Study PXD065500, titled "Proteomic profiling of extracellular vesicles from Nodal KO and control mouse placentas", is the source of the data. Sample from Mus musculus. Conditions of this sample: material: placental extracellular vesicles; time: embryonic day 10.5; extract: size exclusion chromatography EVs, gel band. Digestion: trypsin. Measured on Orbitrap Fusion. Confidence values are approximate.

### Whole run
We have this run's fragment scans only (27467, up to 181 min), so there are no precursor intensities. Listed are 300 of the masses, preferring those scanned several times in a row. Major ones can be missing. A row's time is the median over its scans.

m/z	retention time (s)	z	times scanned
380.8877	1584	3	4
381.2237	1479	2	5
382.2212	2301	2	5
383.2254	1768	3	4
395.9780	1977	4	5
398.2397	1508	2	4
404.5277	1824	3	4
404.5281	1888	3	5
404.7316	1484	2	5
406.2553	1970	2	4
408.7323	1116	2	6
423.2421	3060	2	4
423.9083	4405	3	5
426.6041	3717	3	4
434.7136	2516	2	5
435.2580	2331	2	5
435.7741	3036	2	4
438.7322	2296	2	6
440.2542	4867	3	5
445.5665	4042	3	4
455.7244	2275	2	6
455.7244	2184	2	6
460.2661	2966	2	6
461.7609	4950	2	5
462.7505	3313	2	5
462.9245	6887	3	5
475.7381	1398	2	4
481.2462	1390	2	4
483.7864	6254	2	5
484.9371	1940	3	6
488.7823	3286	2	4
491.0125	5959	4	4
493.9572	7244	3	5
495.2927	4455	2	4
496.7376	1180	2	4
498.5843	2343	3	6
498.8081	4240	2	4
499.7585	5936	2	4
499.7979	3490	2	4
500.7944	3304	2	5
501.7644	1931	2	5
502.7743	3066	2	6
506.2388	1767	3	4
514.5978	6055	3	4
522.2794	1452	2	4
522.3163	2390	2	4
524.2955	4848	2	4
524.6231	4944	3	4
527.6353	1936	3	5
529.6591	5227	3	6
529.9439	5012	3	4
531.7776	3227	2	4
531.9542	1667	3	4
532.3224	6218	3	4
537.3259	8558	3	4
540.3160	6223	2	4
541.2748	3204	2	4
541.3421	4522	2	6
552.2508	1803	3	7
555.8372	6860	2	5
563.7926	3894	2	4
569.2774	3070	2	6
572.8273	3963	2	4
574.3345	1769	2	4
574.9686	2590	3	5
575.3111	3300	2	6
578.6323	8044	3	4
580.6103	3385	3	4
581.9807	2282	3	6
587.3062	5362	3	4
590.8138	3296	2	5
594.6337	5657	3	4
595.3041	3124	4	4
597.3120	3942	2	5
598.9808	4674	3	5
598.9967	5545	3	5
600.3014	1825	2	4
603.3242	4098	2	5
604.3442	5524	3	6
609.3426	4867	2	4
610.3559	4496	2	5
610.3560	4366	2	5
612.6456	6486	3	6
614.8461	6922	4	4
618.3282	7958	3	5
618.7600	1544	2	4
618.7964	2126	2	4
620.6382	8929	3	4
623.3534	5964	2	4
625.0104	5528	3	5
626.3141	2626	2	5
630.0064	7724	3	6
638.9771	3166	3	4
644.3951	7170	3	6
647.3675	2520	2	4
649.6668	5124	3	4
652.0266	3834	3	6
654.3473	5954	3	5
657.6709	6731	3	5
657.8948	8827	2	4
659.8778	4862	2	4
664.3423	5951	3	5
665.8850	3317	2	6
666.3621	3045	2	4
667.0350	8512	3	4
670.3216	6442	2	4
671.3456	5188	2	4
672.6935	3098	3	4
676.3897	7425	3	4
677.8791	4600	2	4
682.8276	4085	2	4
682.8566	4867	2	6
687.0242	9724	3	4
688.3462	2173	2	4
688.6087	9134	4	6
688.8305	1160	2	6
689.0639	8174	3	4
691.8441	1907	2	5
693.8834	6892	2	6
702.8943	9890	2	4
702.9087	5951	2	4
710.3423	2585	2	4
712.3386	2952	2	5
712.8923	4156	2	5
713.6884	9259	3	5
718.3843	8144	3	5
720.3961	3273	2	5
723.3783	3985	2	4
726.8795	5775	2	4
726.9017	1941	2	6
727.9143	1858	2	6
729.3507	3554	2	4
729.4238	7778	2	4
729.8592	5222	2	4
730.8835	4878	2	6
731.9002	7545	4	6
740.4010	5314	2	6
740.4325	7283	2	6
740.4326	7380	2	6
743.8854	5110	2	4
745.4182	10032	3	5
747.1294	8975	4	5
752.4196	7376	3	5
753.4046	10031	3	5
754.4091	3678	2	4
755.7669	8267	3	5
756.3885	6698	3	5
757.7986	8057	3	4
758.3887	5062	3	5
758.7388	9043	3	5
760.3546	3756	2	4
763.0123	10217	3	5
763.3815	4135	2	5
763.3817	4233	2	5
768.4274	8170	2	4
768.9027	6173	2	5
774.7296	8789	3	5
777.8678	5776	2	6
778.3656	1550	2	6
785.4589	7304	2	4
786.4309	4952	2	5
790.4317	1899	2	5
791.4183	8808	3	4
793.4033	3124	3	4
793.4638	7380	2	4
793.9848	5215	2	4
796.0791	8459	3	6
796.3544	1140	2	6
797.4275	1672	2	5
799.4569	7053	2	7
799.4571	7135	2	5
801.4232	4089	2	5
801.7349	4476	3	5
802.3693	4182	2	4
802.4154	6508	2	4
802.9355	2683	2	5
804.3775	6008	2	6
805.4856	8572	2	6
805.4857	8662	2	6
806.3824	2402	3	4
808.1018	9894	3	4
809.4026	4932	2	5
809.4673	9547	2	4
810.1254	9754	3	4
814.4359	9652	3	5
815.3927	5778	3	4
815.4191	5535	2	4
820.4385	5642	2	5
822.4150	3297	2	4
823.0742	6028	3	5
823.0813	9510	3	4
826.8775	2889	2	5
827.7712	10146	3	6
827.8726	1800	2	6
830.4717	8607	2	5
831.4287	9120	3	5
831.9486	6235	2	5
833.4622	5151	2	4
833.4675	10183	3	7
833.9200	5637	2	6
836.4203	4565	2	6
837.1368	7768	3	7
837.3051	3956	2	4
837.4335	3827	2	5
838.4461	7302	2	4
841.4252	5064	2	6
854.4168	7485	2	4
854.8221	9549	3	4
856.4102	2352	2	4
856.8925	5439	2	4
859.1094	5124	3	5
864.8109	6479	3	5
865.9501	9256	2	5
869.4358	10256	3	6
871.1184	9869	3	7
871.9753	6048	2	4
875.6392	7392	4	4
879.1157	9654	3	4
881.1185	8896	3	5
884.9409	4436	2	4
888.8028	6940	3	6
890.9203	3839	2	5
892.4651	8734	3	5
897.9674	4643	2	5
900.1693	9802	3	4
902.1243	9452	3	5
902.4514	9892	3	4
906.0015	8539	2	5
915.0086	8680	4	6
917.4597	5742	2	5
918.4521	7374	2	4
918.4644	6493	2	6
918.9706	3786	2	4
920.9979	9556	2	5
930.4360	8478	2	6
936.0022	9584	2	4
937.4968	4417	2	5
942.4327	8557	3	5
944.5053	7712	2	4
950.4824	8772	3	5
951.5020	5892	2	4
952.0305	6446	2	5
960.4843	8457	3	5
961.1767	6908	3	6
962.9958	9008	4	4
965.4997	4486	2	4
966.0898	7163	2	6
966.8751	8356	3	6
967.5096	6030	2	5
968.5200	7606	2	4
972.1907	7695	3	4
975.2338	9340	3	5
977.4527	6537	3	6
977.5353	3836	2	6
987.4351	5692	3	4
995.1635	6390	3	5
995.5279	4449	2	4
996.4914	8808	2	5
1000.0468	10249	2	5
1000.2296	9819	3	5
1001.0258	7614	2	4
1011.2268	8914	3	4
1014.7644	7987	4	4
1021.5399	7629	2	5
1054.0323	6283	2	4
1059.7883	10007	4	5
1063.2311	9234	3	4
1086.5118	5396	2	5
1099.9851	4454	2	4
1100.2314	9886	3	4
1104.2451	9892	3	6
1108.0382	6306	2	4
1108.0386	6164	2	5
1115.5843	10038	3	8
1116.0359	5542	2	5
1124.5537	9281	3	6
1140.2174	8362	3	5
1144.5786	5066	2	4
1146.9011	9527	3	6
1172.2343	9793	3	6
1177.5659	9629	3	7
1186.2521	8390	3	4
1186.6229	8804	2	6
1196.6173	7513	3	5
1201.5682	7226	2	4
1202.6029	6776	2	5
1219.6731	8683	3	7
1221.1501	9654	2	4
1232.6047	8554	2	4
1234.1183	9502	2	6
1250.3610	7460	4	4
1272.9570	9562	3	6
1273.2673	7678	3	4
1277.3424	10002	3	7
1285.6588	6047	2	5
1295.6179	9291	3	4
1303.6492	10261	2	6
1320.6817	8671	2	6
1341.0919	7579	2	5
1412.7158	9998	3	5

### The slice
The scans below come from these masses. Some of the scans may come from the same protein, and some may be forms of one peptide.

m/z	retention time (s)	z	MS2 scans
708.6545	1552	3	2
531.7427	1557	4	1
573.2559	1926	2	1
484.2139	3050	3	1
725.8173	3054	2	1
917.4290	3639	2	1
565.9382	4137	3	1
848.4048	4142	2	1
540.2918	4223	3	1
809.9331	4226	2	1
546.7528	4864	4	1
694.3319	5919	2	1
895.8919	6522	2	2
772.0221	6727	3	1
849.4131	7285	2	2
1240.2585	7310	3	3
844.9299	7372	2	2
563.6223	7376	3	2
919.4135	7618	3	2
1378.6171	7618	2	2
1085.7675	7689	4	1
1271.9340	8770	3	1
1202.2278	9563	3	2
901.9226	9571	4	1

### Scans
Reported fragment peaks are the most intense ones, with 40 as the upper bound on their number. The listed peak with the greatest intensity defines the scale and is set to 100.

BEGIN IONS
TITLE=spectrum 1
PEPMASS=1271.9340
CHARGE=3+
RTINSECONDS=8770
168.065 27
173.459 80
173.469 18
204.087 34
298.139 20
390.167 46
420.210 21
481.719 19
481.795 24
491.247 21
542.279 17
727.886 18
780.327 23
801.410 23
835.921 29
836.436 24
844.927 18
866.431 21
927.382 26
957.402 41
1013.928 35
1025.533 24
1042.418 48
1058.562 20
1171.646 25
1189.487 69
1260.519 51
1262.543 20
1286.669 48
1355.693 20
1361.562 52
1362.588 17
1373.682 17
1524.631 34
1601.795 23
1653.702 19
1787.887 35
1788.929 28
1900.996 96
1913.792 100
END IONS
Interpreted peaks: int. PYE at 390.17; y4 at 420.21; y5 at 491.25; b5 at 542.28; b13-H2O++ at 727.89; y7 at 780.33; b14++ at 801.41; b15-H2O++ at 835.92; b15-H2O++ isotope at 836.44; b15++ at 844.93; y8 at 927.38; y16++ at 957.40; y17++ at 1013.93; y9 at 1042.42; b9 at 1058.56; b10 at 1171.65; y10 at 1189.49; y11 at 1260.52; b11 at 1286.67; b12-H2O at 1355.69; y12 at 1361.56; y12 isotope at 1362.59; b12 at 1373.68; y13 at 1524.63; b14 at 1601.80; y14 at 1653.70; b16 at 1787.89; b17 at 1901.00; y16 at 1913.79
Plausible peptides:
1) ADIELFVNRLDSVESVLPYEYTAFDFC[+58.0055]QASEGK: fairly high
From: Transmembrane 9 superfamily member 2 (Tm9sf2, P58021)

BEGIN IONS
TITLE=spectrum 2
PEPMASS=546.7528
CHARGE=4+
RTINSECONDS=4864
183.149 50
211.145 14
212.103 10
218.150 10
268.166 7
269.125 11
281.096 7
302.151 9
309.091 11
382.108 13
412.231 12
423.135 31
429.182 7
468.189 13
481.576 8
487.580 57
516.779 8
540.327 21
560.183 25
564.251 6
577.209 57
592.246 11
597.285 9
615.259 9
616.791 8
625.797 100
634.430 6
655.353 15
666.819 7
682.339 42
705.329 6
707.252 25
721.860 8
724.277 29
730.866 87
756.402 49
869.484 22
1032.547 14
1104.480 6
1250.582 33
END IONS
Interpreted peaks: int. PI-CO at 183.15; int. PI at 211.15; int. NP at 212.10; y2 at 218.15; int. PIG at 268.17; int. NPG at 269.13; a2 at 281.10; int. PGF at 302.15; b2 at 309.09; int. GC[+58.0055]Y at 382.11; y4 at 412.23; b3 at 423.14; int. PIGC[+58.0055] at 429.18; y13+++ at 487.58; y9++ at 516.78; y5 at 540.33; b5-NH3 at 560.18; b5 at 577.21; int. PIGC[+58.0055]Y at 592.25; y10++ at 597.29; y11-H2O++ at 616.79; y11++ at 625.80; y6 at 655.35; y12++ at 682.34; int. PIGC[+58.0055]YI at 705.33; b6-NH3 at 707.25; y13-H2O++ at 721.86; b6 at 724.28; y13++ at 730.87; y7 at 756.40; y8 at 869.48; y9 at 1032.55; y11 at 1250.58
Plausible peptides:
1) FC[+58.0055]NPGFPIGC[+58.0055]YITDKGHAK: fairly high
From: Transmembrane 9 superfamily member 2 (Tm9sf2, P58021)

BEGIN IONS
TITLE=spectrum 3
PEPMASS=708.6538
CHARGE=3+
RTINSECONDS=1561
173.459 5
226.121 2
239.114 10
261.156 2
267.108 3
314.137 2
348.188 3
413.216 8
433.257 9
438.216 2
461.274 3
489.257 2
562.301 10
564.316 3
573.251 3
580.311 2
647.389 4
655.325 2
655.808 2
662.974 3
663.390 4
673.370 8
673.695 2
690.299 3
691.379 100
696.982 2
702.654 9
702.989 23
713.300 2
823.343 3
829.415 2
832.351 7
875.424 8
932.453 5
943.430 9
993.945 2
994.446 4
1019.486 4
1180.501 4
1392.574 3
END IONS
Interpreted peaks: int. GPA at 226.12; b2 at 239.11; y2 at 261.16; y3 at 348.19; y8++ at 438.22; y4 at 461.27; b4 at 489.26; y18+++ at 662.97; y6-NH3 at 690.30; parent-H2O+++ at 702.65; parent-NH3+++ at 702.99; b15-H2O++ at 823.34; b15++ at 832.35; y8 at 875.42; y9 at 932.45; y17++ at 943.43; y18++ at 993.95; y18++ isotope at 994.45; y10 at 1019.49; y11 at 1180.50; y13 at 1392.57
Plausible peptides:
1) HTHIDKPDC[+58.0055]SGPAMDISNK: fairly high
From: Transmembrane 9 superfamily member 2 (Tm9sf2, P58021)

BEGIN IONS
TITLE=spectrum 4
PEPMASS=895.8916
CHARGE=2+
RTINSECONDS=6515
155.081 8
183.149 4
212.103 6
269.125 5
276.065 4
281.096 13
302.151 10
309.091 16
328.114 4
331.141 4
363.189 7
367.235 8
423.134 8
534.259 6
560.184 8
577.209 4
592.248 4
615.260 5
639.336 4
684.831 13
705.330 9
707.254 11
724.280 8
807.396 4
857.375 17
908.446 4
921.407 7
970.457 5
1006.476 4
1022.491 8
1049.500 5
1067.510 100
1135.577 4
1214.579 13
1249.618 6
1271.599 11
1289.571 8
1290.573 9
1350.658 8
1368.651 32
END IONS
Relative to scan 2, this peptide measures about 393.21 Da lighter. Recurring here: scan 2's b2, b3, b5 and b6. Moved by the same mass, divided by the ion's charge: scan 2's y7 to 363.19 (y3 here), y9 to 639.34 (y5 here), y11 to 857.38 (y7 here), y13++ to 534.26 (y9++ here).
Interpreted peaks: int. PG at 155.08; int. NP at 212.10; int. NPG at 269.13; int. C[+58.0055]N at 276.07; a2 at 281.10; int. PGF at 302.15; b2 at 309.09; y3 at 363.19; b3 at 423.13; y9++ at 534.26; b5-NH3 at 560.18; b5 at 577.21; int. PIGC[+58.0055]Y at 592.25; y5 at 639.34; y12++ at 684.83; int. PIGC[+58.0055]YI at 705.33; b6-NH3 at 707.25; b6 at 724.28; y7 at 857.38; y8 at 970.46; y9-H2O at 1049.50; y9 at 1067.51; y10 at 1214.58; y11 at 1271.60; y12 at 1368.65
Plausible peptides:
1) FC[+58.0055]NPGFPIGC[+58.0055]YITDK: fairly high
From: Transmembrane 9 superfamily member 2 (Tm9sf2, P58021)
Apparently also in the isolation window: DDPLTNLNTAFDVAER, charge 2, m/z 895.93; its peaks: b3 at 328.11; y7 at 807.40; y8 at 908.45; y9 at 1022.49; y10 at 1135.58; y11 at 1249.62; y12 at 1350.66

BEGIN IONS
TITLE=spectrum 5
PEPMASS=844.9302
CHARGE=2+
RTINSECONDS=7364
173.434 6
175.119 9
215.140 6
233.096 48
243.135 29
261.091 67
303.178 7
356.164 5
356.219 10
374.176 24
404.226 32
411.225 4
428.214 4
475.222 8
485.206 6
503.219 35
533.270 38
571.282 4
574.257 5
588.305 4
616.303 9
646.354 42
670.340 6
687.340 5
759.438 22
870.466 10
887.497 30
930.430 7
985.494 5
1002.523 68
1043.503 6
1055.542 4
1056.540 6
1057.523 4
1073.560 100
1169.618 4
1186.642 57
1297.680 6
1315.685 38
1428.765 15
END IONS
Interpreted peaks: y1 at 175.12; int. LE-CO at 215.14; a2 at 233.10; int. LE at 243.14; b2 at 261.09; y2 at 303.18; b3-H2O at 356.16; int. LEL at 356.22; b3 at 374.18; y3 at 404.23; int. LADQ at 428.21; a4 at 475.22; b4-H2O at 485.21; b4 at 503.22; y4 at 533.27; a5 at 588.31; b5 at 616.30; y5 at 646.35; b6 at 687.34; y6 at 759.44; y7-NH3 at 870.47; y7 at 887.50; b8 at 930.43; y8-NH3 at 985.49; y8 at 1002.52; b9 at 1043.50; y9-H2O at 1055.54; y9-NH3 at 1056.54; y9 at 1073.56; y10-NH3 at 1169.62; y10 at 1186.64; y11-H2O at 1297.68; y11 at 1315.69; y12 at 1428.77
Plausible peptides:
1) C[+58.0055]VLELADQILETQR: fairly high
From: Intercellular adhesion molecule 1 (Icam1, P13597)

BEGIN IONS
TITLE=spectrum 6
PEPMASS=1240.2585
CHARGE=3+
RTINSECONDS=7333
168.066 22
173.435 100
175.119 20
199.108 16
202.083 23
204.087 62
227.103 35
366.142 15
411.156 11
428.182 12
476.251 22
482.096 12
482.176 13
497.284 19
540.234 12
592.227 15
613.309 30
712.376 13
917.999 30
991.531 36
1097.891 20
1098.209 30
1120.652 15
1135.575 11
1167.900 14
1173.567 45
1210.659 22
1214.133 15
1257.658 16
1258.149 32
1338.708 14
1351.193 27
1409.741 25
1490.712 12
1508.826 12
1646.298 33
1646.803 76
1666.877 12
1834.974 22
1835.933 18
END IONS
Interpreted peaks: y1 at 175.12; b2 at 202.08; b4-NH3 at 411.16; b4 at 428.18; y4 at 476.25; int. PEPTD at 540.23; int. PTDYD at 592.23; y5 at 613.31; y6 at 712.38; y18++ at 918.00; y19++ at 991.53; y11 at 1210.66; y24++ at 1214.13; y25++ at 1257.66; y25++ isotope at 1258.15; y12 at 1338.71; y13 at 1409.74; y14 at 1508.83; y31++ at 1646.30; y31++ isotope at 1646.80; y16 at 1666.88; y18 at 1834.97
Plausible peptides:
1) SNPEPTDYDWSTTSGVFPASAVAQGSQLLVHSVDR: fairly high
From: Nectin-2 (Nectin2, P32507)

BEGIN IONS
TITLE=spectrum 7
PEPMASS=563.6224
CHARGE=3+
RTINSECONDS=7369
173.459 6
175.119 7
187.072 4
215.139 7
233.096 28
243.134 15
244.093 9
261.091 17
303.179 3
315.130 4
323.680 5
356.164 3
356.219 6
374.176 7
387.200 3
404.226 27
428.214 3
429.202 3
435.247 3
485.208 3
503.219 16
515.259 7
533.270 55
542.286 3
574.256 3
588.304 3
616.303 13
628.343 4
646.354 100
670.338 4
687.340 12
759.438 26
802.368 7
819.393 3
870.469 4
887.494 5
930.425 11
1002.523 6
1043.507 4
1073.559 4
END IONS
Same neutral mass as scan 5, at another charge and at about the same time. Recurring here: that scan's y2, y3, y4, y5, y6, y7, y8 and y9.
Interpreted peaks: y1 at 175.12; int. AD at 187.07; int. LE-CO at 215.14; a2 at 233.10; int. LE at 243.13; int. DQ at 244.09; b2 at 261.09; y2 at 303.18; int. ADQ at 315.13; y5++ at 323.68; b3-H2O at 356.16; int. LEL at 356.22; b3 at 374.18; y3-NH3 at 387.20; y3 at 404.23; int. LADQ at 428.21; int. ELAD at 429.20; y7-H2O++ at 435.25; b4-H2O at 485.21; b4 at 503.22; y4-H2O at 515.26; y4 at 533.27; a5 at 588.30; b5 at 616.30; y5-H2O at 628.34; y5 at 646.35; b6 at 687.34; y6 at 759.44; b7 at 802.37; y7-NH3 at 870.47; y7 at 887.49; b8 at 930.43; y8 at 1002.52; b9 at 1043.51; y9 at 1073.56
Plausible peptides:
1) C[+58.0055]VLELADQILETQR: fairly high
From: Intercellular adhesion molecule 1 (Icam1, P13597)

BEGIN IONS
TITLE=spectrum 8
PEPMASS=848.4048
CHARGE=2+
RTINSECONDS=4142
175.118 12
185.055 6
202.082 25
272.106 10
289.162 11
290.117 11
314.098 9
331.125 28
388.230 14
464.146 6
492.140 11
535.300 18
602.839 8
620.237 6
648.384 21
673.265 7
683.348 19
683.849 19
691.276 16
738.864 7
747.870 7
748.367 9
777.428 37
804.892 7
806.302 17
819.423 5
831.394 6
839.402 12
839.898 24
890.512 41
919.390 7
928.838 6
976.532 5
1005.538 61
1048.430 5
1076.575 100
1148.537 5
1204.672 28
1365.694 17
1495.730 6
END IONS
Interpreted peaks: y1 at 175.12; b2-NH3 at 185.06; b2 at 202.08; y2 at 289.16; int. C[+58.0055]K at 290.12; b3-NH3 at 314.10; b3 at 331.13; y3 at 388.23; a4 at 464.15; b4 at 492.14; y4 at 535.30; y10++ at 602.84; b5 at 620.24; y5 at 648.38; b6-H2O at 673.27; y11++ at 683.35; y11++ isotope at 683.85; b6 at 691.28; y12-H2O++ at 738.86; y12++ at 747.87; y12++ isotope at 748.37; y6 at 777.43; y13++ at 804.89; b7 at 806.30; parent-H2O++ at 839.40; parent-NH3++ at 839.90; y7 at 890.51; b8 at 919.39; y8 at 1005.54; b9 at 1048.43; y9 at 1076.58; y10 at 1204.67; y11 at 1365.69
Plausible peptides:
1) SNEC[+58.0055]KADIELFVNR: fairly high
From: Transmembrane 9 superfamily member 2 (Tm9sf2, P58021)

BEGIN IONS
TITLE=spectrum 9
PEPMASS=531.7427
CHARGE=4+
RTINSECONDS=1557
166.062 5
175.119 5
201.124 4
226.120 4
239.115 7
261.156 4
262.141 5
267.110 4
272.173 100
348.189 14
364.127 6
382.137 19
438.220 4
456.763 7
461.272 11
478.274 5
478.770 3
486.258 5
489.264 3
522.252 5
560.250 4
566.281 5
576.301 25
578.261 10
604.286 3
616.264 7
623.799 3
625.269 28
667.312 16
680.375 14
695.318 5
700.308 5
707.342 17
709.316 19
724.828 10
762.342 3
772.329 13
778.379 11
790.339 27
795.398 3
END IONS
The same neutral mass as scan 3, at another charge and at about the same time. Shared peaks include that scan's b2, b4, y2, y3, y4 and y8++.
Interpreted peaks: int. GPA at 226.12; b2 at 239.12; y2 at 261.16; y3 at 348.19; y8++ at 438.22; y4 at 461.27; b4 at 489.26; y5 at 576.30; b5 at 604.29; b11-H2O++ at 616.26; b11++ at 625.27; b13-H2O++ at 700.31; y6 at 707.34; b13++ at 709.32; y7 at 778.38
Plausible peptides:
1) HTHIDKPDC[+58.0055]SGPAMDISNK: fairly high
From: Transmembrane 9 superfamily member 2 (Tm9sf2, P58021)

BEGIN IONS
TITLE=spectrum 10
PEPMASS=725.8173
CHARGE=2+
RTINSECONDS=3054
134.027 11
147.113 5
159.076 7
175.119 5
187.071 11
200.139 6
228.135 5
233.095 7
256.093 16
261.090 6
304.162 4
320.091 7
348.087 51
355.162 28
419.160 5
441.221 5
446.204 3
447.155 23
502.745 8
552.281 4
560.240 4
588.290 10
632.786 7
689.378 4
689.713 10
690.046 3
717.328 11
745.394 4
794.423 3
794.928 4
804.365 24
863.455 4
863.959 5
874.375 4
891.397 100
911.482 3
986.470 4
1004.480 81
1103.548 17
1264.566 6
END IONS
Interpreted peaks: a2 at 159.08; y1 at 175.12; b2 at 187.07; int. C[+58.0055]V-CO at 233.10; int. C[+58.0055]V at 261.09; y2 at 304.16; a3 at 320.09; b3 at 348.09; a4 at 419.16; y3 at 441.22; y7++ at 446.20; b4 at 447.16; y8++ at 502.75; y9++ at 552.28; b5 at 560.24; y4 at 588.29; y10++ at 632.79; y5 at 717.33; y6 at 804.37; y7-NH3 at 874.38; y7 at 891.40; y8-H2O at 986.47; y8 at 1004.48; y9 at 1103.55; y10 at 1264.57
Plausible peptides:
1) DAC[+58.0055]VISSEFHER: fairly high
From: Transmembrane 9 superfamily member 2 (Tm9sf2, P58021)

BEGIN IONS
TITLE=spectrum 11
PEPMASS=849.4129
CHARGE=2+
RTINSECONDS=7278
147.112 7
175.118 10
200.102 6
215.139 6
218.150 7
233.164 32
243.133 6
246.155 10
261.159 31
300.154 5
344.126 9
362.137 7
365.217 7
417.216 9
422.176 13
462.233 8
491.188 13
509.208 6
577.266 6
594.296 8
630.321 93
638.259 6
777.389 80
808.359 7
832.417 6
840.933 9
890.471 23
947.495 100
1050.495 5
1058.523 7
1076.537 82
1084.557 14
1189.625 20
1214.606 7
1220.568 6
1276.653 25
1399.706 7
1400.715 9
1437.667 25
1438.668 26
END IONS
Interpreted peaks: y1 at 175.12; int. LE-CO at 215.14; a2 at 233.16; int. LE at 243.13; y2 at 246.16; b2 at 261.16; int. LEG at 300.15; int. C[+58.0055]SL-H2O at 344.13; int. C[+58.0055]SL at 362.14; b3 at 422.18; y4 at 462.23; b4-H2O at 491.19; b4 at 509.21; y6 at 630.32; y7 at 777.39; b7 at 808.36; y8 at 890.47; y9 at 947.50; b9-H2O at 1050.50; y10-H2O at 1058.52; y10 at 1076.54; y11 at 1189.63; y12 at 1276.65; y13 at 1437.67; y13 isotope at 1438.67
Plausible peptides:
1) LFC[+58.0055]SLEGLFPASEAR: fairly high
From: Intercellular adhesion molecule 1 (Icam1, P13597)

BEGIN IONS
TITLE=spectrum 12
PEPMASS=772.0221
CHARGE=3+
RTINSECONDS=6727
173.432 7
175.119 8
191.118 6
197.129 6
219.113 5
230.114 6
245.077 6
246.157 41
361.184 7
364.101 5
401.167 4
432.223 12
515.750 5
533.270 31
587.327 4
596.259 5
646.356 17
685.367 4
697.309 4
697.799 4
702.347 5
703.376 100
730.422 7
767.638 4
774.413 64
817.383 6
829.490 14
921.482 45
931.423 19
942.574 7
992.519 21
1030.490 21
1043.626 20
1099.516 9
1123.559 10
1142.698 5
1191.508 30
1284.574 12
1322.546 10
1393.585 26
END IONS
Interpreted peaks: y1 at 175.12; int. AF-CO at 191.12; int. AF at 219.11; y2 at 246.16; y3 at 361.18; int. C[+58.0055]MA at 364.10; y4 at 432.22; b9++ at 515.75; y5 at 533.27; b5 at 587.33; b10++ at 596.26; y6 at 646.36; y7-H2O at 685.37; b6 at 702.35; y7 at 703.38; y8 at 774.41; b7 at 817.38; y9 at 921.48; b8 at 931.42; y10 at 992.52; b9 at 1030.49; y11 at 1123.56; b10 at 1191.51; y12 at 1284.57; b11 at 1322.55; b12 at 1393.59
Plausible peptides:
1) KIC[+58.0055]ALDDNVC[+58.0055]MAFAGLTADAR: fairly high
From: Proteasome subunit alpha type-7 (Psma7, Q9Z2U0)
Apparently also in the isolation window: GVDEVTIVNILTNR, charge 2, m/z 771.93; its peaks: b4 at 401.17; y6 at 730.42; y7 at 829.49; y8 at 942.57; y9 at 1043.63; y10 at 1142.70

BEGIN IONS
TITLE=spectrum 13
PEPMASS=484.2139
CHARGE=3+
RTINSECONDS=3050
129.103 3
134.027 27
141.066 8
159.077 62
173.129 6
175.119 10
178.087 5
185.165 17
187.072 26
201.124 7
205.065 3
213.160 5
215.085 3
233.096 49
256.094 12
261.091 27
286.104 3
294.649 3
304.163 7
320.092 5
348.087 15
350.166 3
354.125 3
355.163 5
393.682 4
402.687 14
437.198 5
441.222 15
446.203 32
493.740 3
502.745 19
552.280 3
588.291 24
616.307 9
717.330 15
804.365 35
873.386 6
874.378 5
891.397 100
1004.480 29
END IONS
The same neutral mass as scan 10, at another charge and at about the same time. Shared peaks include scan 10's y4, y5, y6, y7, y7++, y8, y8++ and y9++.
Interpreted peaks: a2 at 159.08; int. IS-CO at 173.13; y1 at 175.12; int. VI-CO at 185.17; b2 at 187.07; int. IS at 201.12; int. VI at 213.16; int. C[+58.0055]V-CO at 233.10; int. C[+58.0055]V at 261.09; y4++ at 294.65; y2 at 304.16; a3 at 320.09; b3 at 348.09; y5-H2O++ at 350.17; y6-H2O++ at 393.68; y6++ at 402.69; y7-H2O++ at 437.20; y3 at 441.22; y7++ at 446.20; y8-H2O++ at 493.74; y8++ at 502.75; y9++ at 552.28; y4 at 588.29; y5 at 717.33; y6 at 804.37; y7-H2O at 873.39; y7-NH3 at 874.38; y7 at 891.40; y8 at 1004.48
Plausible peptides:
1) DAC[+58.0055]VISSEFHER: fairly high
From: Transmembrane 9 superfamily member 2 (Tm9sf2, P58021)

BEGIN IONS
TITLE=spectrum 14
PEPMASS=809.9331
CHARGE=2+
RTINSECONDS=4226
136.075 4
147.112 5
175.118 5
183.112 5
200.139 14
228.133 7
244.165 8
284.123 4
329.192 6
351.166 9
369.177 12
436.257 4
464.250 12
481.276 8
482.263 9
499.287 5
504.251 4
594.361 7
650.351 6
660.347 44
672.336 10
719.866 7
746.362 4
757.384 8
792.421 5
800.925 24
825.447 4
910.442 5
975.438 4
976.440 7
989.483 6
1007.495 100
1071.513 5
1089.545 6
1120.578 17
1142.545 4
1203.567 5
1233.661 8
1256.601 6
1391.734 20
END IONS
Interpreted peaks: y1 at 147.11; a2 at 200.14; b2 at 228.13; b4-NH3 at 369.18; b5-H2O at 481.28; b5-NH3 at 482.26; b5 at 499.29; y9++ at 504.25; b6-H2O at 594.36; y6 at 672.34; parent-H2O++ at 800.93; y8 at 910.44; y9-H2O at 989.48; y9 at 1007.50; y10 at 1120.58; y11 at 1233.66; y13 at 1391.73
Plausible peptides:
1) QVGTLIPTHGFSSFK: high
From: Soluble calcium-activated nucleotidase 1 (Cant1, Q8VCF1)

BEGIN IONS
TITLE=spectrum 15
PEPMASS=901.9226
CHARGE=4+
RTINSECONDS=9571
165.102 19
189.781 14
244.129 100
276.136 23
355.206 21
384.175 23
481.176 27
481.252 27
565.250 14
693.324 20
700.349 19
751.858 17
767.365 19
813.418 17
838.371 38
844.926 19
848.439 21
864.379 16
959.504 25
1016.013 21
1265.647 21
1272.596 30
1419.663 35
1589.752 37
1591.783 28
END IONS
Interpreted peaks: b2 at 276.14; y3 at 355.21; y6 at 700.35; b7 at 767.37; y7 at 813.42; b8 at 838.37; y15++ at 844.93; y11 at 1272.60; y12 at 1419.66; y14 at 1589.75
Plausible peptides:
1) FQSSAVM[+15.9949]ALQEAC[+58.0055]EAYLVGLFEDTNLC[+58.0055]AIHAK: fairly high
From: Histone H3.1 (H3c1, P68433)

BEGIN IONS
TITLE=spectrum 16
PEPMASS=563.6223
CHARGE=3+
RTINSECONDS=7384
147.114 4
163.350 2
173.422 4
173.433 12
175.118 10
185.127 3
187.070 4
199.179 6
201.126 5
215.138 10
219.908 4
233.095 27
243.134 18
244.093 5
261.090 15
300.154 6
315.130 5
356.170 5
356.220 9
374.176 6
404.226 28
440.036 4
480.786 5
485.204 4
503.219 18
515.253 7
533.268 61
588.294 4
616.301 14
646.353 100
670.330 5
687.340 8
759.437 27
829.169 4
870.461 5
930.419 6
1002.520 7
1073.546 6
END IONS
Same precursor as scan 7 and at about the same time. The peaks in common include scan 7's b6, b8, y1, y3, y4, y5, y6 and y8.
Interpreted peaks: y1 at 175.12; int. LA at 185.13; int. AD at 187.07; int. LE-CO at 215.14; a2 at 233.10; int. LE at 243.13; int. DQ at 244.09; b2 at 261.09; int. LAD at 300.15; int. ADQ at 315.13; int. LEL at 356.22; b3 at 374.18; y3 at 404.23; b4-H2O at 485.20; b4 at 503.22; y4-H2O at 515.25; y4 at 533.27; b5 at 616.30; y5 at 646.35; b6 at 687.34; y6 at 759.44; y7-NH3 at 870.46; b8 at 930.42; y8 at 1002.52
Plausible peptides:
1) C[+58.0055]VLELADQILETQR: fairly high
From: Intercellular adhesion molecule 1 (Icam1, P13597)

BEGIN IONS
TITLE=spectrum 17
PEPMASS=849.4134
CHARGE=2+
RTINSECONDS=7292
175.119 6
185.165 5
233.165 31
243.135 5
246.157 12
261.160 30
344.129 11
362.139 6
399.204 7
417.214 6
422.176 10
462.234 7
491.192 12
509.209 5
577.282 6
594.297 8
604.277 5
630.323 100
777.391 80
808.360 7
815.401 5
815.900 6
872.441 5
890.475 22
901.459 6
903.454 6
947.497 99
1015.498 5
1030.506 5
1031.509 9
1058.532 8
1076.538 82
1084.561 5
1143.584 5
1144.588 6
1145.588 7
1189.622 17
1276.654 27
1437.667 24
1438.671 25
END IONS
The same precursor as scan 11 and at about the same time. Shared peaks include that scan's y6, y7, y8, y9, y10, y11, y12 and y13.
Interpreted peaks: y1 at 175.12; a2 at 233.17; int. LE at 243.14; y2 at 246.16; b2 at 261.16; int. C[+58.0055]SL-H2O at 344.13; int. C[+58.0055]SL at 362.14; b3 at 422.18; y4 at 462.23; b4-H2O at 491.19; b4 at 509.21; b5-H2O at 604.28; y6 at 630.32; y7 at 777.39; b7 at 808.36; y8 at 890.48; y9 at 947.50; y10-H2O at 1058.53; y10 at 1076.54; y11 at 1189.62; y12 at 1276.65; y13 at 1437.67; y13 isotope at 1438.67
Plausible peptides:
1) LFC[+58.0055]SLEGLFPASEAR: fairly high
From: Intercellular adhesion molecule 1 (Icam1, P13597)

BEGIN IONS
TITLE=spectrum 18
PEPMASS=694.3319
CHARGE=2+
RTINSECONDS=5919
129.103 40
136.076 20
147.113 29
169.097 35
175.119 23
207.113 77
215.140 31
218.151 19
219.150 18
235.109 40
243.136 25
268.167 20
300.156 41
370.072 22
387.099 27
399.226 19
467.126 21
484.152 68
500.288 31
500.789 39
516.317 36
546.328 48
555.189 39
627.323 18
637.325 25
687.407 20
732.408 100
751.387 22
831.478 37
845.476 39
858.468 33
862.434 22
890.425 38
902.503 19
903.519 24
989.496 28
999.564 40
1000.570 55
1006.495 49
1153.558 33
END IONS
Interpreted peaks: y1-H2O at 129.10; y1 at 147.11; a2 at 207.11; b2 at 235.11; int. EVA at 300.16; y7 at 687.41; y9 at 845.48; y10 at 1006.50; y11 at 1153.56
Plausible peptides:
1) SFFC[+58.0055]SAALEVAGK: fairly high
From: Intercellular adhesion molecule 1 (Icam1, P13597)

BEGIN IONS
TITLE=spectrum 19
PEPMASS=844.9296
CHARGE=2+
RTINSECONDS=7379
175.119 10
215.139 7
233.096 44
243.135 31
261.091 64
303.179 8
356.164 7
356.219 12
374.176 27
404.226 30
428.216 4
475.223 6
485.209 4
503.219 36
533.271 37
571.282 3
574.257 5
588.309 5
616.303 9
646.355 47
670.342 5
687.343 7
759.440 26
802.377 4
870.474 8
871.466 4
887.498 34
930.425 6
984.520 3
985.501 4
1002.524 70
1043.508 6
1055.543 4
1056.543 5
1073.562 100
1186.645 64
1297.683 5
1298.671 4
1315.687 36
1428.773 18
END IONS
The same neutral mass as scan 16, in a different charge state and at about the same time. Recurring here: that scan's b6, b8, y1, y3, y4, y5, y6 and y8.
Interpreted peaks: y1 at 175.12; int. LE-CO at 215.14; a2 at 233.10; int. LE at 243.14; b2 at 261.09; y2 at 303.18; b3-H2O at 356.16; int. LEL at 356.22; b3 at 374.18; y3 at 404.23; int. LADQ at 428.22; a4 at 475.22; b4-H2O at 485.21; b4 at 503.22; y4 at 533.27; a5 at 588.31; b5 at 616.30; y5 at 646.36; b6 at 687.34; y6 at 759.44; y7-NH3 at 870.47; y7-NH3 isotope at 871.47; y7 at 887.50; b8 at 930.43; y8-H2O at 984.52; y8-NH3 at 985.50; y8 at 1002.52; b9 at 1043.51; y9-H2O at 1055.54; y9-NH3 at 1056.54; y9 at 1073.56; y10 at 1186.65; y11-H2O at 1297.68; y11-NH3 at 1298.67; y11 at 1315.69; y12 at 1428.77
Plausible peptides:
1) C[+58.0055]VLELADQILETQR: fairly high
From: Intercellular adhesion molecule 1 (Icam1, P13597)

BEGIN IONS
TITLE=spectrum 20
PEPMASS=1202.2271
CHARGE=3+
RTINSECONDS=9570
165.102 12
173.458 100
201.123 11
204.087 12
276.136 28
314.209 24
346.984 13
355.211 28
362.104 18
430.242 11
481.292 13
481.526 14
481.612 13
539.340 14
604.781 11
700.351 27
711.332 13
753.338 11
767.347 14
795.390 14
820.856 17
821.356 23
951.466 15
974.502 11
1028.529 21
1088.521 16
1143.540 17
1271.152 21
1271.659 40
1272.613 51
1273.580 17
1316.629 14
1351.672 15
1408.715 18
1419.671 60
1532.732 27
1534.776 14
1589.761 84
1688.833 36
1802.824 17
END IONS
Same neutral mass as scan 15, at another charge and at about the same time. Shared peaks include scan 15's b2, b7, y3, y6, y11, y12 and y14.
Interpreted peaks: y2-NH3 at 201.12; b2 at 276.14; y3 at 355.21; int. EAC[+58.0055] at 362.10; y5 at 539.34; y6 at 700.35; b7 at 767.35; y14++ at 795.39; b8-NH3 at 821.36; b9 at 951.47; y17-NH3++ at 974.50; y9 at 1028.53; y10 at 1143.54; y11 at 1272.61; y12 at 1419.67; y13 at 1532.73; y14 at 1589.76; y15 at 1688.83
Plausible peptides:
1) FQSSAVM[+15.9949]ALQEAC[+58.0055]EAYLVGLFEDTNLC[+58.0055]AIHAK: fairly high
From: Histone H3.1 (H3c1, P68433)

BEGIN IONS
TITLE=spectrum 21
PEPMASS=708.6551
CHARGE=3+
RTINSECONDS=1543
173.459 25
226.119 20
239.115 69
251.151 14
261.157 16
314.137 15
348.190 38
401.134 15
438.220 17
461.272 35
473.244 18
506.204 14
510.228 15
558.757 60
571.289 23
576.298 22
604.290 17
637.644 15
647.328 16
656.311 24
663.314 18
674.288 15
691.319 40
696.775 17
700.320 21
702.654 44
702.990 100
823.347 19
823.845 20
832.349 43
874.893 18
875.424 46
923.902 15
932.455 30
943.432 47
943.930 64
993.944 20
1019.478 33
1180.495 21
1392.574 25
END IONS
The same neutral mass as scan 9, in a different charge state and at about the same time. Recurring here: scan 9's b2, b5, y2, y3, y4, y5 and y8++.
Interpreted peaks: int. GPA at 226.12; b2 at 239.12; int. HI at 251.15; y2 at 261.16; y3 at 348.19; y8++ at 438.22; y4 at 461.27; y5 at 576.30; b5 at 604.29; y13++ at 696.78; b13-H2O++ at 700.32; parent-H2O+++ at 702.65; parent-NH3+++ at 702.99; b15-H2O++ at 823.35; b15-NH3++ at 823.85; b15++ at 832.35; y16++ at 874.89; y8 at 875.42; b17-NH3++ at 923.90; y9 at 932.46; y17++ at 943.43; y17++ isotope at 943.93; y18++ at 993.94; y10 at 1019.48; y11 at 1180.50; y13 at 1392.57
Plausible peptides:
1) HTHIDKPDC[+58.0055]SGPAMDISNK: fairly high
From: Transmembrane 9 superfamily member 2 (Tm9sf2, P58021)

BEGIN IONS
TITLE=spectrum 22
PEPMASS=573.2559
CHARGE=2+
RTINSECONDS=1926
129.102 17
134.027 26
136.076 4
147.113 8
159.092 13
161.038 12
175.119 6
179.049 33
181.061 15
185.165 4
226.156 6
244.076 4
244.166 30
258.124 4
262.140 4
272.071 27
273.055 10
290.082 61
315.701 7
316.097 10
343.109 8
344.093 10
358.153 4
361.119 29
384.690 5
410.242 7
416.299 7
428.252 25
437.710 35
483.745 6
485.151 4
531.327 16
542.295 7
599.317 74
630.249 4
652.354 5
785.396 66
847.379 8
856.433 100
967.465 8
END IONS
Interpreted peaks: y1-H2O at 129.10; a1 at 134.03; y1 at 147.11; Imm-W at 159.09; y2-H2O at 226.16; y2 at 244.17; int. AW at 258.12; b2-H2O at 272.07; b2-NH3 at 273.06; b2 at 290.08; b3-H2O at 343.11; b3-NH3 at 344.09; int. WGN at 358.15; b3 at 361.12; y7-NH3++ at 384.69; y4-H2O at 410.24; y4 at 428.25; y9-H2O++ at 483.75; y5 at 542.30; y6 at 599.32; y7 at 785.40; y8 at 856.43; y9-NH3 at 967.47
Plausible peptides:
1) C[+58.0055]QAWGNPSPK: fairly high
From: Intercellular adhesion molecule 1 (Icam1, P13597)

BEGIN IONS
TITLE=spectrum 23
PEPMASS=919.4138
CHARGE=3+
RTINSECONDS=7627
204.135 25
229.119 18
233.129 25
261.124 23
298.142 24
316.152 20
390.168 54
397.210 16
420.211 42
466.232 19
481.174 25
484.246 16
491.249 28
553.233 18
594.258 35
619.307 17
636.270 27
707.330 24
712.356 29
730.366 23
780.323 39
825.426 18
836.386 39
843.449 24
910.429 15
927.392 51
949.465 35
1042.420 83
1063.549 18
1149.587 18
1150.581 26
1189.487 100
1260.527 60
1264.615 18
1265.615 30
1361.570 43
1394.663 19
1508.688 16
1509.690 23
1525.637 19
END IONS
Against scan 1, this peptide measures about 1057.56 Da lighter. The peaks in common include that scan's y4, y5, y7, y8, y9, y10, y11 and y12. Moved by the same mass: that scan's b17 to 843.45 (b8 here).
Interpreted peaks: y2 at 204.14; b2 at 229.12; int. PY-CO at 233.13; int. PY at 261.12; b3-H2O at 298.14; b3 at 316.15; int. PYE at 390.17; b4-H2O at 397.21; y4 at 420.21; y5 at 491.25; int. PYEY at 553.23; y6 at 619.31; b7-H2O at 712.36; b7 at 730.37; y7 at 780.32; b8 at 843.45; y8 at 927.39; y9 at 1042.42; y10 at 1189.49; y11 at 1260.53; y12 at 1361.57
Plausible peptides:
1) LDSVESVLPYEYTAFDFC[+58.0055]QASEGK: fairly high
From: Transmembrane 9 superfamily member 2 (Tm9sf2, P58021)

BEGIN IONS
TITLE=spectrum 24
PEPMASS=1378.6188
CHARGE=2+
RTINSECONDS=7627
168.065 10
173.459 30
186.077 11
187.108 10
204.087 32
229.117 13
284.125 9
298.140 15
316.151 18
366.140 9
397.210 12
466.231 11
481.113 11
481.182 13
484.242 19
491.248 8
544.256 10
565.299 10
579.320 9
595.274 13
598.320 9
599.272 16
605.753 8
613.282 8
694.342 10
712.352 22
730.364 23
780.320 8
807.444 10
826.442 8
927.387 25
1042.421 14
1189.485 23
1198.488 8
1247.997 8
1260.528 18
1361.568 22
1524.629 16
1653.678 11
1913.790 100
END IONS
The same neutral mass as scan 23, in a different charge state and at about the same time. Shared peaks include that scan's b7, y5, y7, y8, y9, y10, y11 and y12.
Interpreted peaks: y2-NH3 at 187.11; b2 at 229.12; b3-H2O at 298.14; b3 at 316.15; b4-H2O at 397.21; y5 at 491.25; b5 at 544.26; b6-H2O at 613.28; b7-H2O at 712.35; b7 at 730.36; y7 at 780.32; y8 at 927.39; y9 at 1042.42; y10 at 1189.49; y11 at 1260.53; y12 at 1361.57; y13 at 1524.63; y14 at 1653.68; y16 at 1913.79
Plausible peptides:
1) LDSVESVLPYEYTAFDFC[+58.0055]QASEGK: fairly high
From: Transmembrane 9 superfamily member 2 (Tm9sf2, P58021)

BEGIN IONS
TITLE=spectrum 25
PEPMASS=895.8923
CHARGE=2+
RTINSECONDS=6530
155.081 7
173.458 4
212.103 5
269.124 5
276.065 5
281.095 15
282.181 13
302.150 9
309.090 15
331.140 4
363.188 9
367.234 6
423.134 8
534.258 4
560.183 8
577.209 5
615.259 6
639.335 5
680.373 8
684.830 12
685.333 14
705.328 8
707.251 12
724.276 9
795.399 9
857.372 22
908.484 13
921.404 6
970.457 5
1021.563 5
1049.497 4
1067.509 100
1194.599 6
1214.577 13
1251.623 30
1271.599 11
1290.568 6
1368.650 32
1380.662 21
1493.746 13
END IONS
The same precursor as scan 4 and at about the same time. Recurring here: scan 4's y7, y8, y9, y9++, y10, y11, y12 and y12++.
Interpreted peaks: int. PG at 155.08; int. NP at 212.10; int. NPG at 269.12; int. C[+58.0055]N at 276.07; a2 at 281.10; int. PGF at 302.15; b2 at 309.09; y3 at 363.19; b3 at 423.13; y9++ at 534.26; b5-NH3 at 560.18; b5 at 577.21; y5 at 639.34; y12++ at 684.83; y12++ isotope at 685.33; int. PIGC[+58.0055]YI at 705.33; b6-NH3 at 707.25; b6 at 724.28; y7 at 857.37; y8 at 970.46; y9-H2O at 1049.50; y9 at 1067.51; y10 at 1214.58; y11 at 1271.60; y12 at 1368.65
Plausible peptides:
1) FC[+58.0055]NPGFPIGC[+58.0055]YITDK: fairly high
From: Transmembrane 9 superfamily member 2 (Tm9sf2, P58021)

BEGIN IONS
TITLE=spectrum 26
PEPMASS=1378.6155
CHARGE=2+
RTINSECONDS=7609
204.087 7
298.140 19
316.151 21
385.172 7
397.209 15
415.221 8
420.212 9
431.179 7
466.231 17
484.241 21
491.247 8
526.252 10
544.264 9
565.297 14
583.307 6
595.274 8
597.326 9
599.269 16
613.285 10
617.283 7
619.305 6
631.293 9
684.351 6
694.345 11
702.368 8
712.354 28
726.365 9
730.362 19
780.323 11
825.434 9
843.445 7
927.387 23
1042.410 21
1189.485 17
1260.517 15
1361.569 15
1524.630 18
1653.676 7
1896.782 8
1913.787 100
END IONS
Same neutral mass as scan 23, at another charge and at about the same time. Recurring here: scan 23's y5, y6, y7, y8, y9, y10, y11 and y12.
Interpreted peaks: b3-H2O at 298.14; b3 at 316.15; b4-H2O at 397.21; b4 at 415.22; y4 at 420.21; int. DSVE at 431.18; y5 at 491.25; b5-H2O at 526.25; b5 at 544.26; b6-H2O at 613.29; y6 at 619.31; b6 at 631.29; a7 at 702.37; b7-H2O at 712.35; b7 at 730.36; y7 at 780.32; b8-H2O at 825.43; b8 at 843.45; y8 at 927.39; y9 at 1042.41; y10 at 1189.49; y11 at 1260.52; y12 at 1361.57; y13 at 1524.63; y14 at 1653.68; y16-NH3 at 1896.78; y16 at 1913.79
Plausible peptides:
1) LDSVESVLPYEYTAFDFC[+58.0055]QASEGK: fairly high
From: Transmembrane 9 superfamily member 2 (Tm9sf2, P58021)

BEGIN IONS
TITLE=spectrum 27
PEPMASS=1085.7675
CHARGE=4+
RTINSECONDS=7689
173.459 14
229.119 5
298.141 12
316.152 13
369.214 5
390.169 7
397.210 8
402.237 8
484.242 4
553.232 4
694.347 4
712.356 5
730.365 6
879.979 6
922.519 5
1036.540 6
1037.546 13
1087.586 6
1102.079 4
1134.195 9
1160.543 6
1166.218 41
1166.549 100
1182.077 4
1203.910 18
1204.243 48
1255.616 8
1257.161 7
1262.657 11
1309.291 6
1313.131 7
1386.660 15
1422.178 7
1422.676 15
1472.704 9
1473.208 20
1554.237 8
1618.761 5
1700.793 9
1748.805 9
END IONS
Interpreted peaks: b2 at 229.12; b3-H2O at 298.14; b3 at 316.15; int. PYE at 390.17; b4-H2O at 397.21; int. PYEY at 553.23; b7-H2O at 712.36; b7 at 730.37; y19++ at 1037.55; y30+++ at 1166.22; y30+++ isotope at 1166.55; y21++ at 1182.08; y31+++ at 1203.91; y31+++ isotope at 1204.24; y22++ at 1255.62; y23++ at 1313.13; y24++ at 1386.66; y25++ at 1422.18; y25++ isotope at 1422.68; y26++ at 1472.70; y26++ isotope at 1473.21; y27++ at 1554.24; y28++ at 1618.76; y30++ at 1748.81
Plausible peptides:
1) LDSVESVLPYEYTAFDFC[+58.0055]QASEGKRPSENLGQVLFGER as its M+1 isotope: fairly high
From: Transmembrane 9 superfamily member 2 (Tm9sf2, P58021)

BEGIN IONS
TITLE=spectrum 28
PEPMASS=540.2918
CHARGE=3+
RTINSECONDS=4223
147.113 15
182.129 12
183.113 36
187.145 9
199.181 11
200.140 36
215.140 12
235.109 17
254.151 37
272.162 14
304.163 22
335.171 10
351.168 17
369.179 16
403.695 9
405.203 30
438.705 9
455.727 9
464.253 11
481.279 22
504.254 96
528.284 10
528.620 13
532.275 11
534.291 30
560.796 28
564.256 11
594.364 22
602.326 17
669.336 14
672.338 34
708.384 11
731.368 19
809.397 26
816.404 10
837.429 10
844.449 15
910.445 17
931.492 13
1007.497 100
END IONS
Same neutral mass as scan 14, at another charge and at about the same time. The peaks in common include scan 14's y1, y6, y8, y9 and y9++.
Interpreted peaks: y1 at 147.11; int. TL-CO at 187.15; a2 at 200.14; int. TL at 215.14; int. FS at 235.11; int. GTL-H2O at 254.15; int. GTL at 272.16; b4-NH3 at 369.18; y7++ at 405.20; y8++ at 455.73; b5-H2O at 481.28; y9++ at 504.25; parent-H2O+++ at 534.29; y10++ at 560.80; b6-H2O at 594.36; y6 at 672.34; y7 at 809.40; y8 at 910.45; y9 at 1007.50
Plausible peptides:
1) QVGTLIPTHGFSSFK: fairly high
From: Soluble calcium-activated nucleotidase 1 (Cant1, Q8VCF1)

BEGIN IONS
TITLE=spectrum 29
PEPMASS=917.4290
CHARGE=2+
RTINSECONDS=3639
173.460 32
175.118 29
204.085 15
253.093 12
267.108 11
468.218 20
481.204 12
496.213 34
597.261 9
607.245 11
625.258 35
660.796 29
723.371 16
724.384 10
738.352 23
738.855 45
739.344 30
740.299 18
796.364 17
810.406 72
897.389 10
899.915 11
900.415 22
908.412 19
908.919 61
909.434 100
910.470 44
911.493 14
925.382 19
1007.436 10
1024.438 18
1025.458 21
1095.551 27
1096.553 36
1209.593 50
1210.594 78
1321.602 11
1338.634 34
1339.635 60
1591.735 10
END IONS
Interpreted peaks: y1 at 175.12; int. DH at 253.09; int. HE at 267.11; a5 at 468.22; int. VDHE at 481.20; b5 at 496.21; a6 at 597.26; b6-H2O at 607.25; b6 at 625.26; y6 at 723.37; y6 isotope at 724.38; y12++ at 738.35; y7 at 810.41; a8 at 897.39; parent-H2O++ at 908.41; parent-NH3++ at 908.92; parent-NH3++ isotope at 909.43; b8 at 925.38; b9 at 1024.44; b9 isotope at 1025.46; y9 at 1095.55; y9 isotope at 1096.55; y10 at 1209.59; y11-NH3 at 1321.60; y11 at 1338.63
Plausible peptides:
1) GSVDHENWVSSYNALR: high
From: Soluble calcium-activated nucleotidase 1 (Cant1, Q8VCF1)

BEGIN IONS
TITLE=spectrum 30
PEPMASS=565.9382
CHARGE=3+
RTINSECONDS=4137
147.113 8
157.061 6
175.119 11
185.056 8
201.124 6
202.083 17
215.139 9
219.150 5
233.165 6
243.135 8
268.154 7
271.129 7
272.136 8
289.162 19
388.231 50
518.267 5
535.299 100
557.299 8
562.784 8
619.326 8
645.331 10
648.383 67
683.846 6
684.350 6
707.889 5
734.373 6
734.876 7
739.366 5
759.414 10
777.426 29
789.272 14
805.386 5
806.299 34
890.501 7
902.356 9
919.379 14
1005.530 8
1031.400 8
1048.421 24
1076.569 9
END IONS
The same neutral mass as scan 8, at another charge and at about the same time. Recurring here: scan 8's y1, y2, y3, y4, y5, y6, y8 and y9.
Interpreted peaks: y1 at 175.12; b2-NH3 at 185.06; b2 at 202.08; int. IE-CO at 215.14; int. IE at 243.14; y4++ at 268.15; y2-NH3 at 272.14; y2 at 289.16; y3 at 388.23; y4 at 535.30; y5 at 648.38; y6-H2O at 759.41; y6 at 777.43; b7-NH3 at 789.27; b7 at 806.30; b8-NH3 at 902.36; b8 at 919.38; y8 at 1005.53; b9-NH3 at 1031.40; b9 at 1048.42; y9 at 1076.57
Plausible peptides:
1) SNEC[+58.0055]KADIELFVNR: fairly high
From: Transmembrane 9 superfamily member 2 (Tm9sf2, P58021)

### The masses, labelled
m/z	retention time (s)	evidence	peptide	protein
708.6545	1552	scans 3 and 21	HTHIDKPDC[+58.0055]SGPAMDISNK	Tm9sf2
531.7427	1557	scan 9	HTHIDKPDC[+58.0055]SGPAMDISNK	Tm9sf2
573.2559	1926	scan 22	C[+58.0055]QAWGNPSPK	Icam1
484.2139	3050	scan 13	DAC[+58.0055]VISSEFHER	Tm9sf2
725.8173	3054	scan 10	DAC[+58.0055]VISSEFHER	Tm9sf2
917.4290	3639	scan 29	GSVDHENWVSSYNALR	Cant1
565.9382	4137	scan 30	SNEC[+58.0055]KADIELFVNR	Tm9sf2
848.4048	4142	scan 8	SNEC[+58.0055]KADIELFVNR	Tm9sf2
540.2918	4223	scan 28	QVGTLIPTHGFSSFK	Cant1
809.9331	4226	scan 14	QVGTLIPTHGFSSFK	Cant1
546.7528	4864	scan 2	FC[+58.0055]NPGFPIGC[+58.0055]YITDKGHAK	Tm9sf2
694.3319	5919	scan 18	SFFC[+58.0055]SAALEVAGK	Icam1
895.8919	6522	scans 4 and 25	FC[+58.0055]NPGFPIGC[+58.0055]YITDK	Tm9sf2
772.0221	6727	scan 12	KIC[+58.0055]ALDDNVC[+58.0055]MAFAGLTADAR	Psma7
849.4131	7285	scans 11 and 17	LFC[+58.0055]SLEGLFPASEAR	Icam1
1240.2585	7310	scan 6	SNPEPTDYDWSTTSGVFPASAVAQGSQLLVHSVDR	Nectin2
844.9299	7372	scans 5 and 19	C[+58.0055]VLELADQILETQR	Icam1
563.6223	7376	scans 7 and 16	C[+58.0055]VLELADQILETQR	Icam1
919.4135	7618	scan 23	LDSVESVLPYEYTAFDFC[+58.0055]QASEGK	Tm9sf2
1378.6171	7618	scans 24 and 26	LDSVESVLPYEYTAFDFC[+58.0055]QASEGK	Tm9sf2
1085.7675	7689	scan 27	LDSVESVLPYEYTAFDFC[+58.0055]QASEGKRPSENLGQVLFGER as its M+1 isotope	Tm9sf2
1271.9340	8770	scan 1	ADIELFVNRLDSVESVLPYEYTAFDFC[+58.0055]QASEGK	Tm9sf2
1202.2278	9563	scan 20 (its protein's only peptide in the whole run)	FQSSAVM[+15.9949]ALQEAC[+58.0055]EAYLVGLFEDTNLC[+58.0055]AIHAK	H3c1 (rests on one peptide)
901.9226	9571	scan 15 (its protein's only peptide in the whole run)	FQSSAVM[+15.9949]ALQEAC[+58.0055]EAYLVGLFEDTNLC[+58.0055]AIHAK	H3c1 (rests on one peptide)

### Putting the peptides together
- Scans 1, 2, 3, 4, 8, 9, 10, 13, 21, 23, 24, 25, 26, 27 and 30: 8 peptides of Transmembrane 9 superfamily member 2 (Tm9sf2, P58021). These scans cover residues 52-103, 172-202 and 241-259 of its 662 residues.
- Scans 5, 7, 11, 16, 17, 18, 19 and 22: 4 peptides of Intercellular adhesion molecule 1 (Icam1, P13597). These scans cover residues 237-251, 292-305, 371-383 and 422-431 of its 537 residues.
- Scans 14, 28 and 29: 2 peptides of Soluble calcium-activated nucleotidase 1 (Cant1, Q8VCF1). These scans cover residues 257-272 and 336-350 of its 403 residues.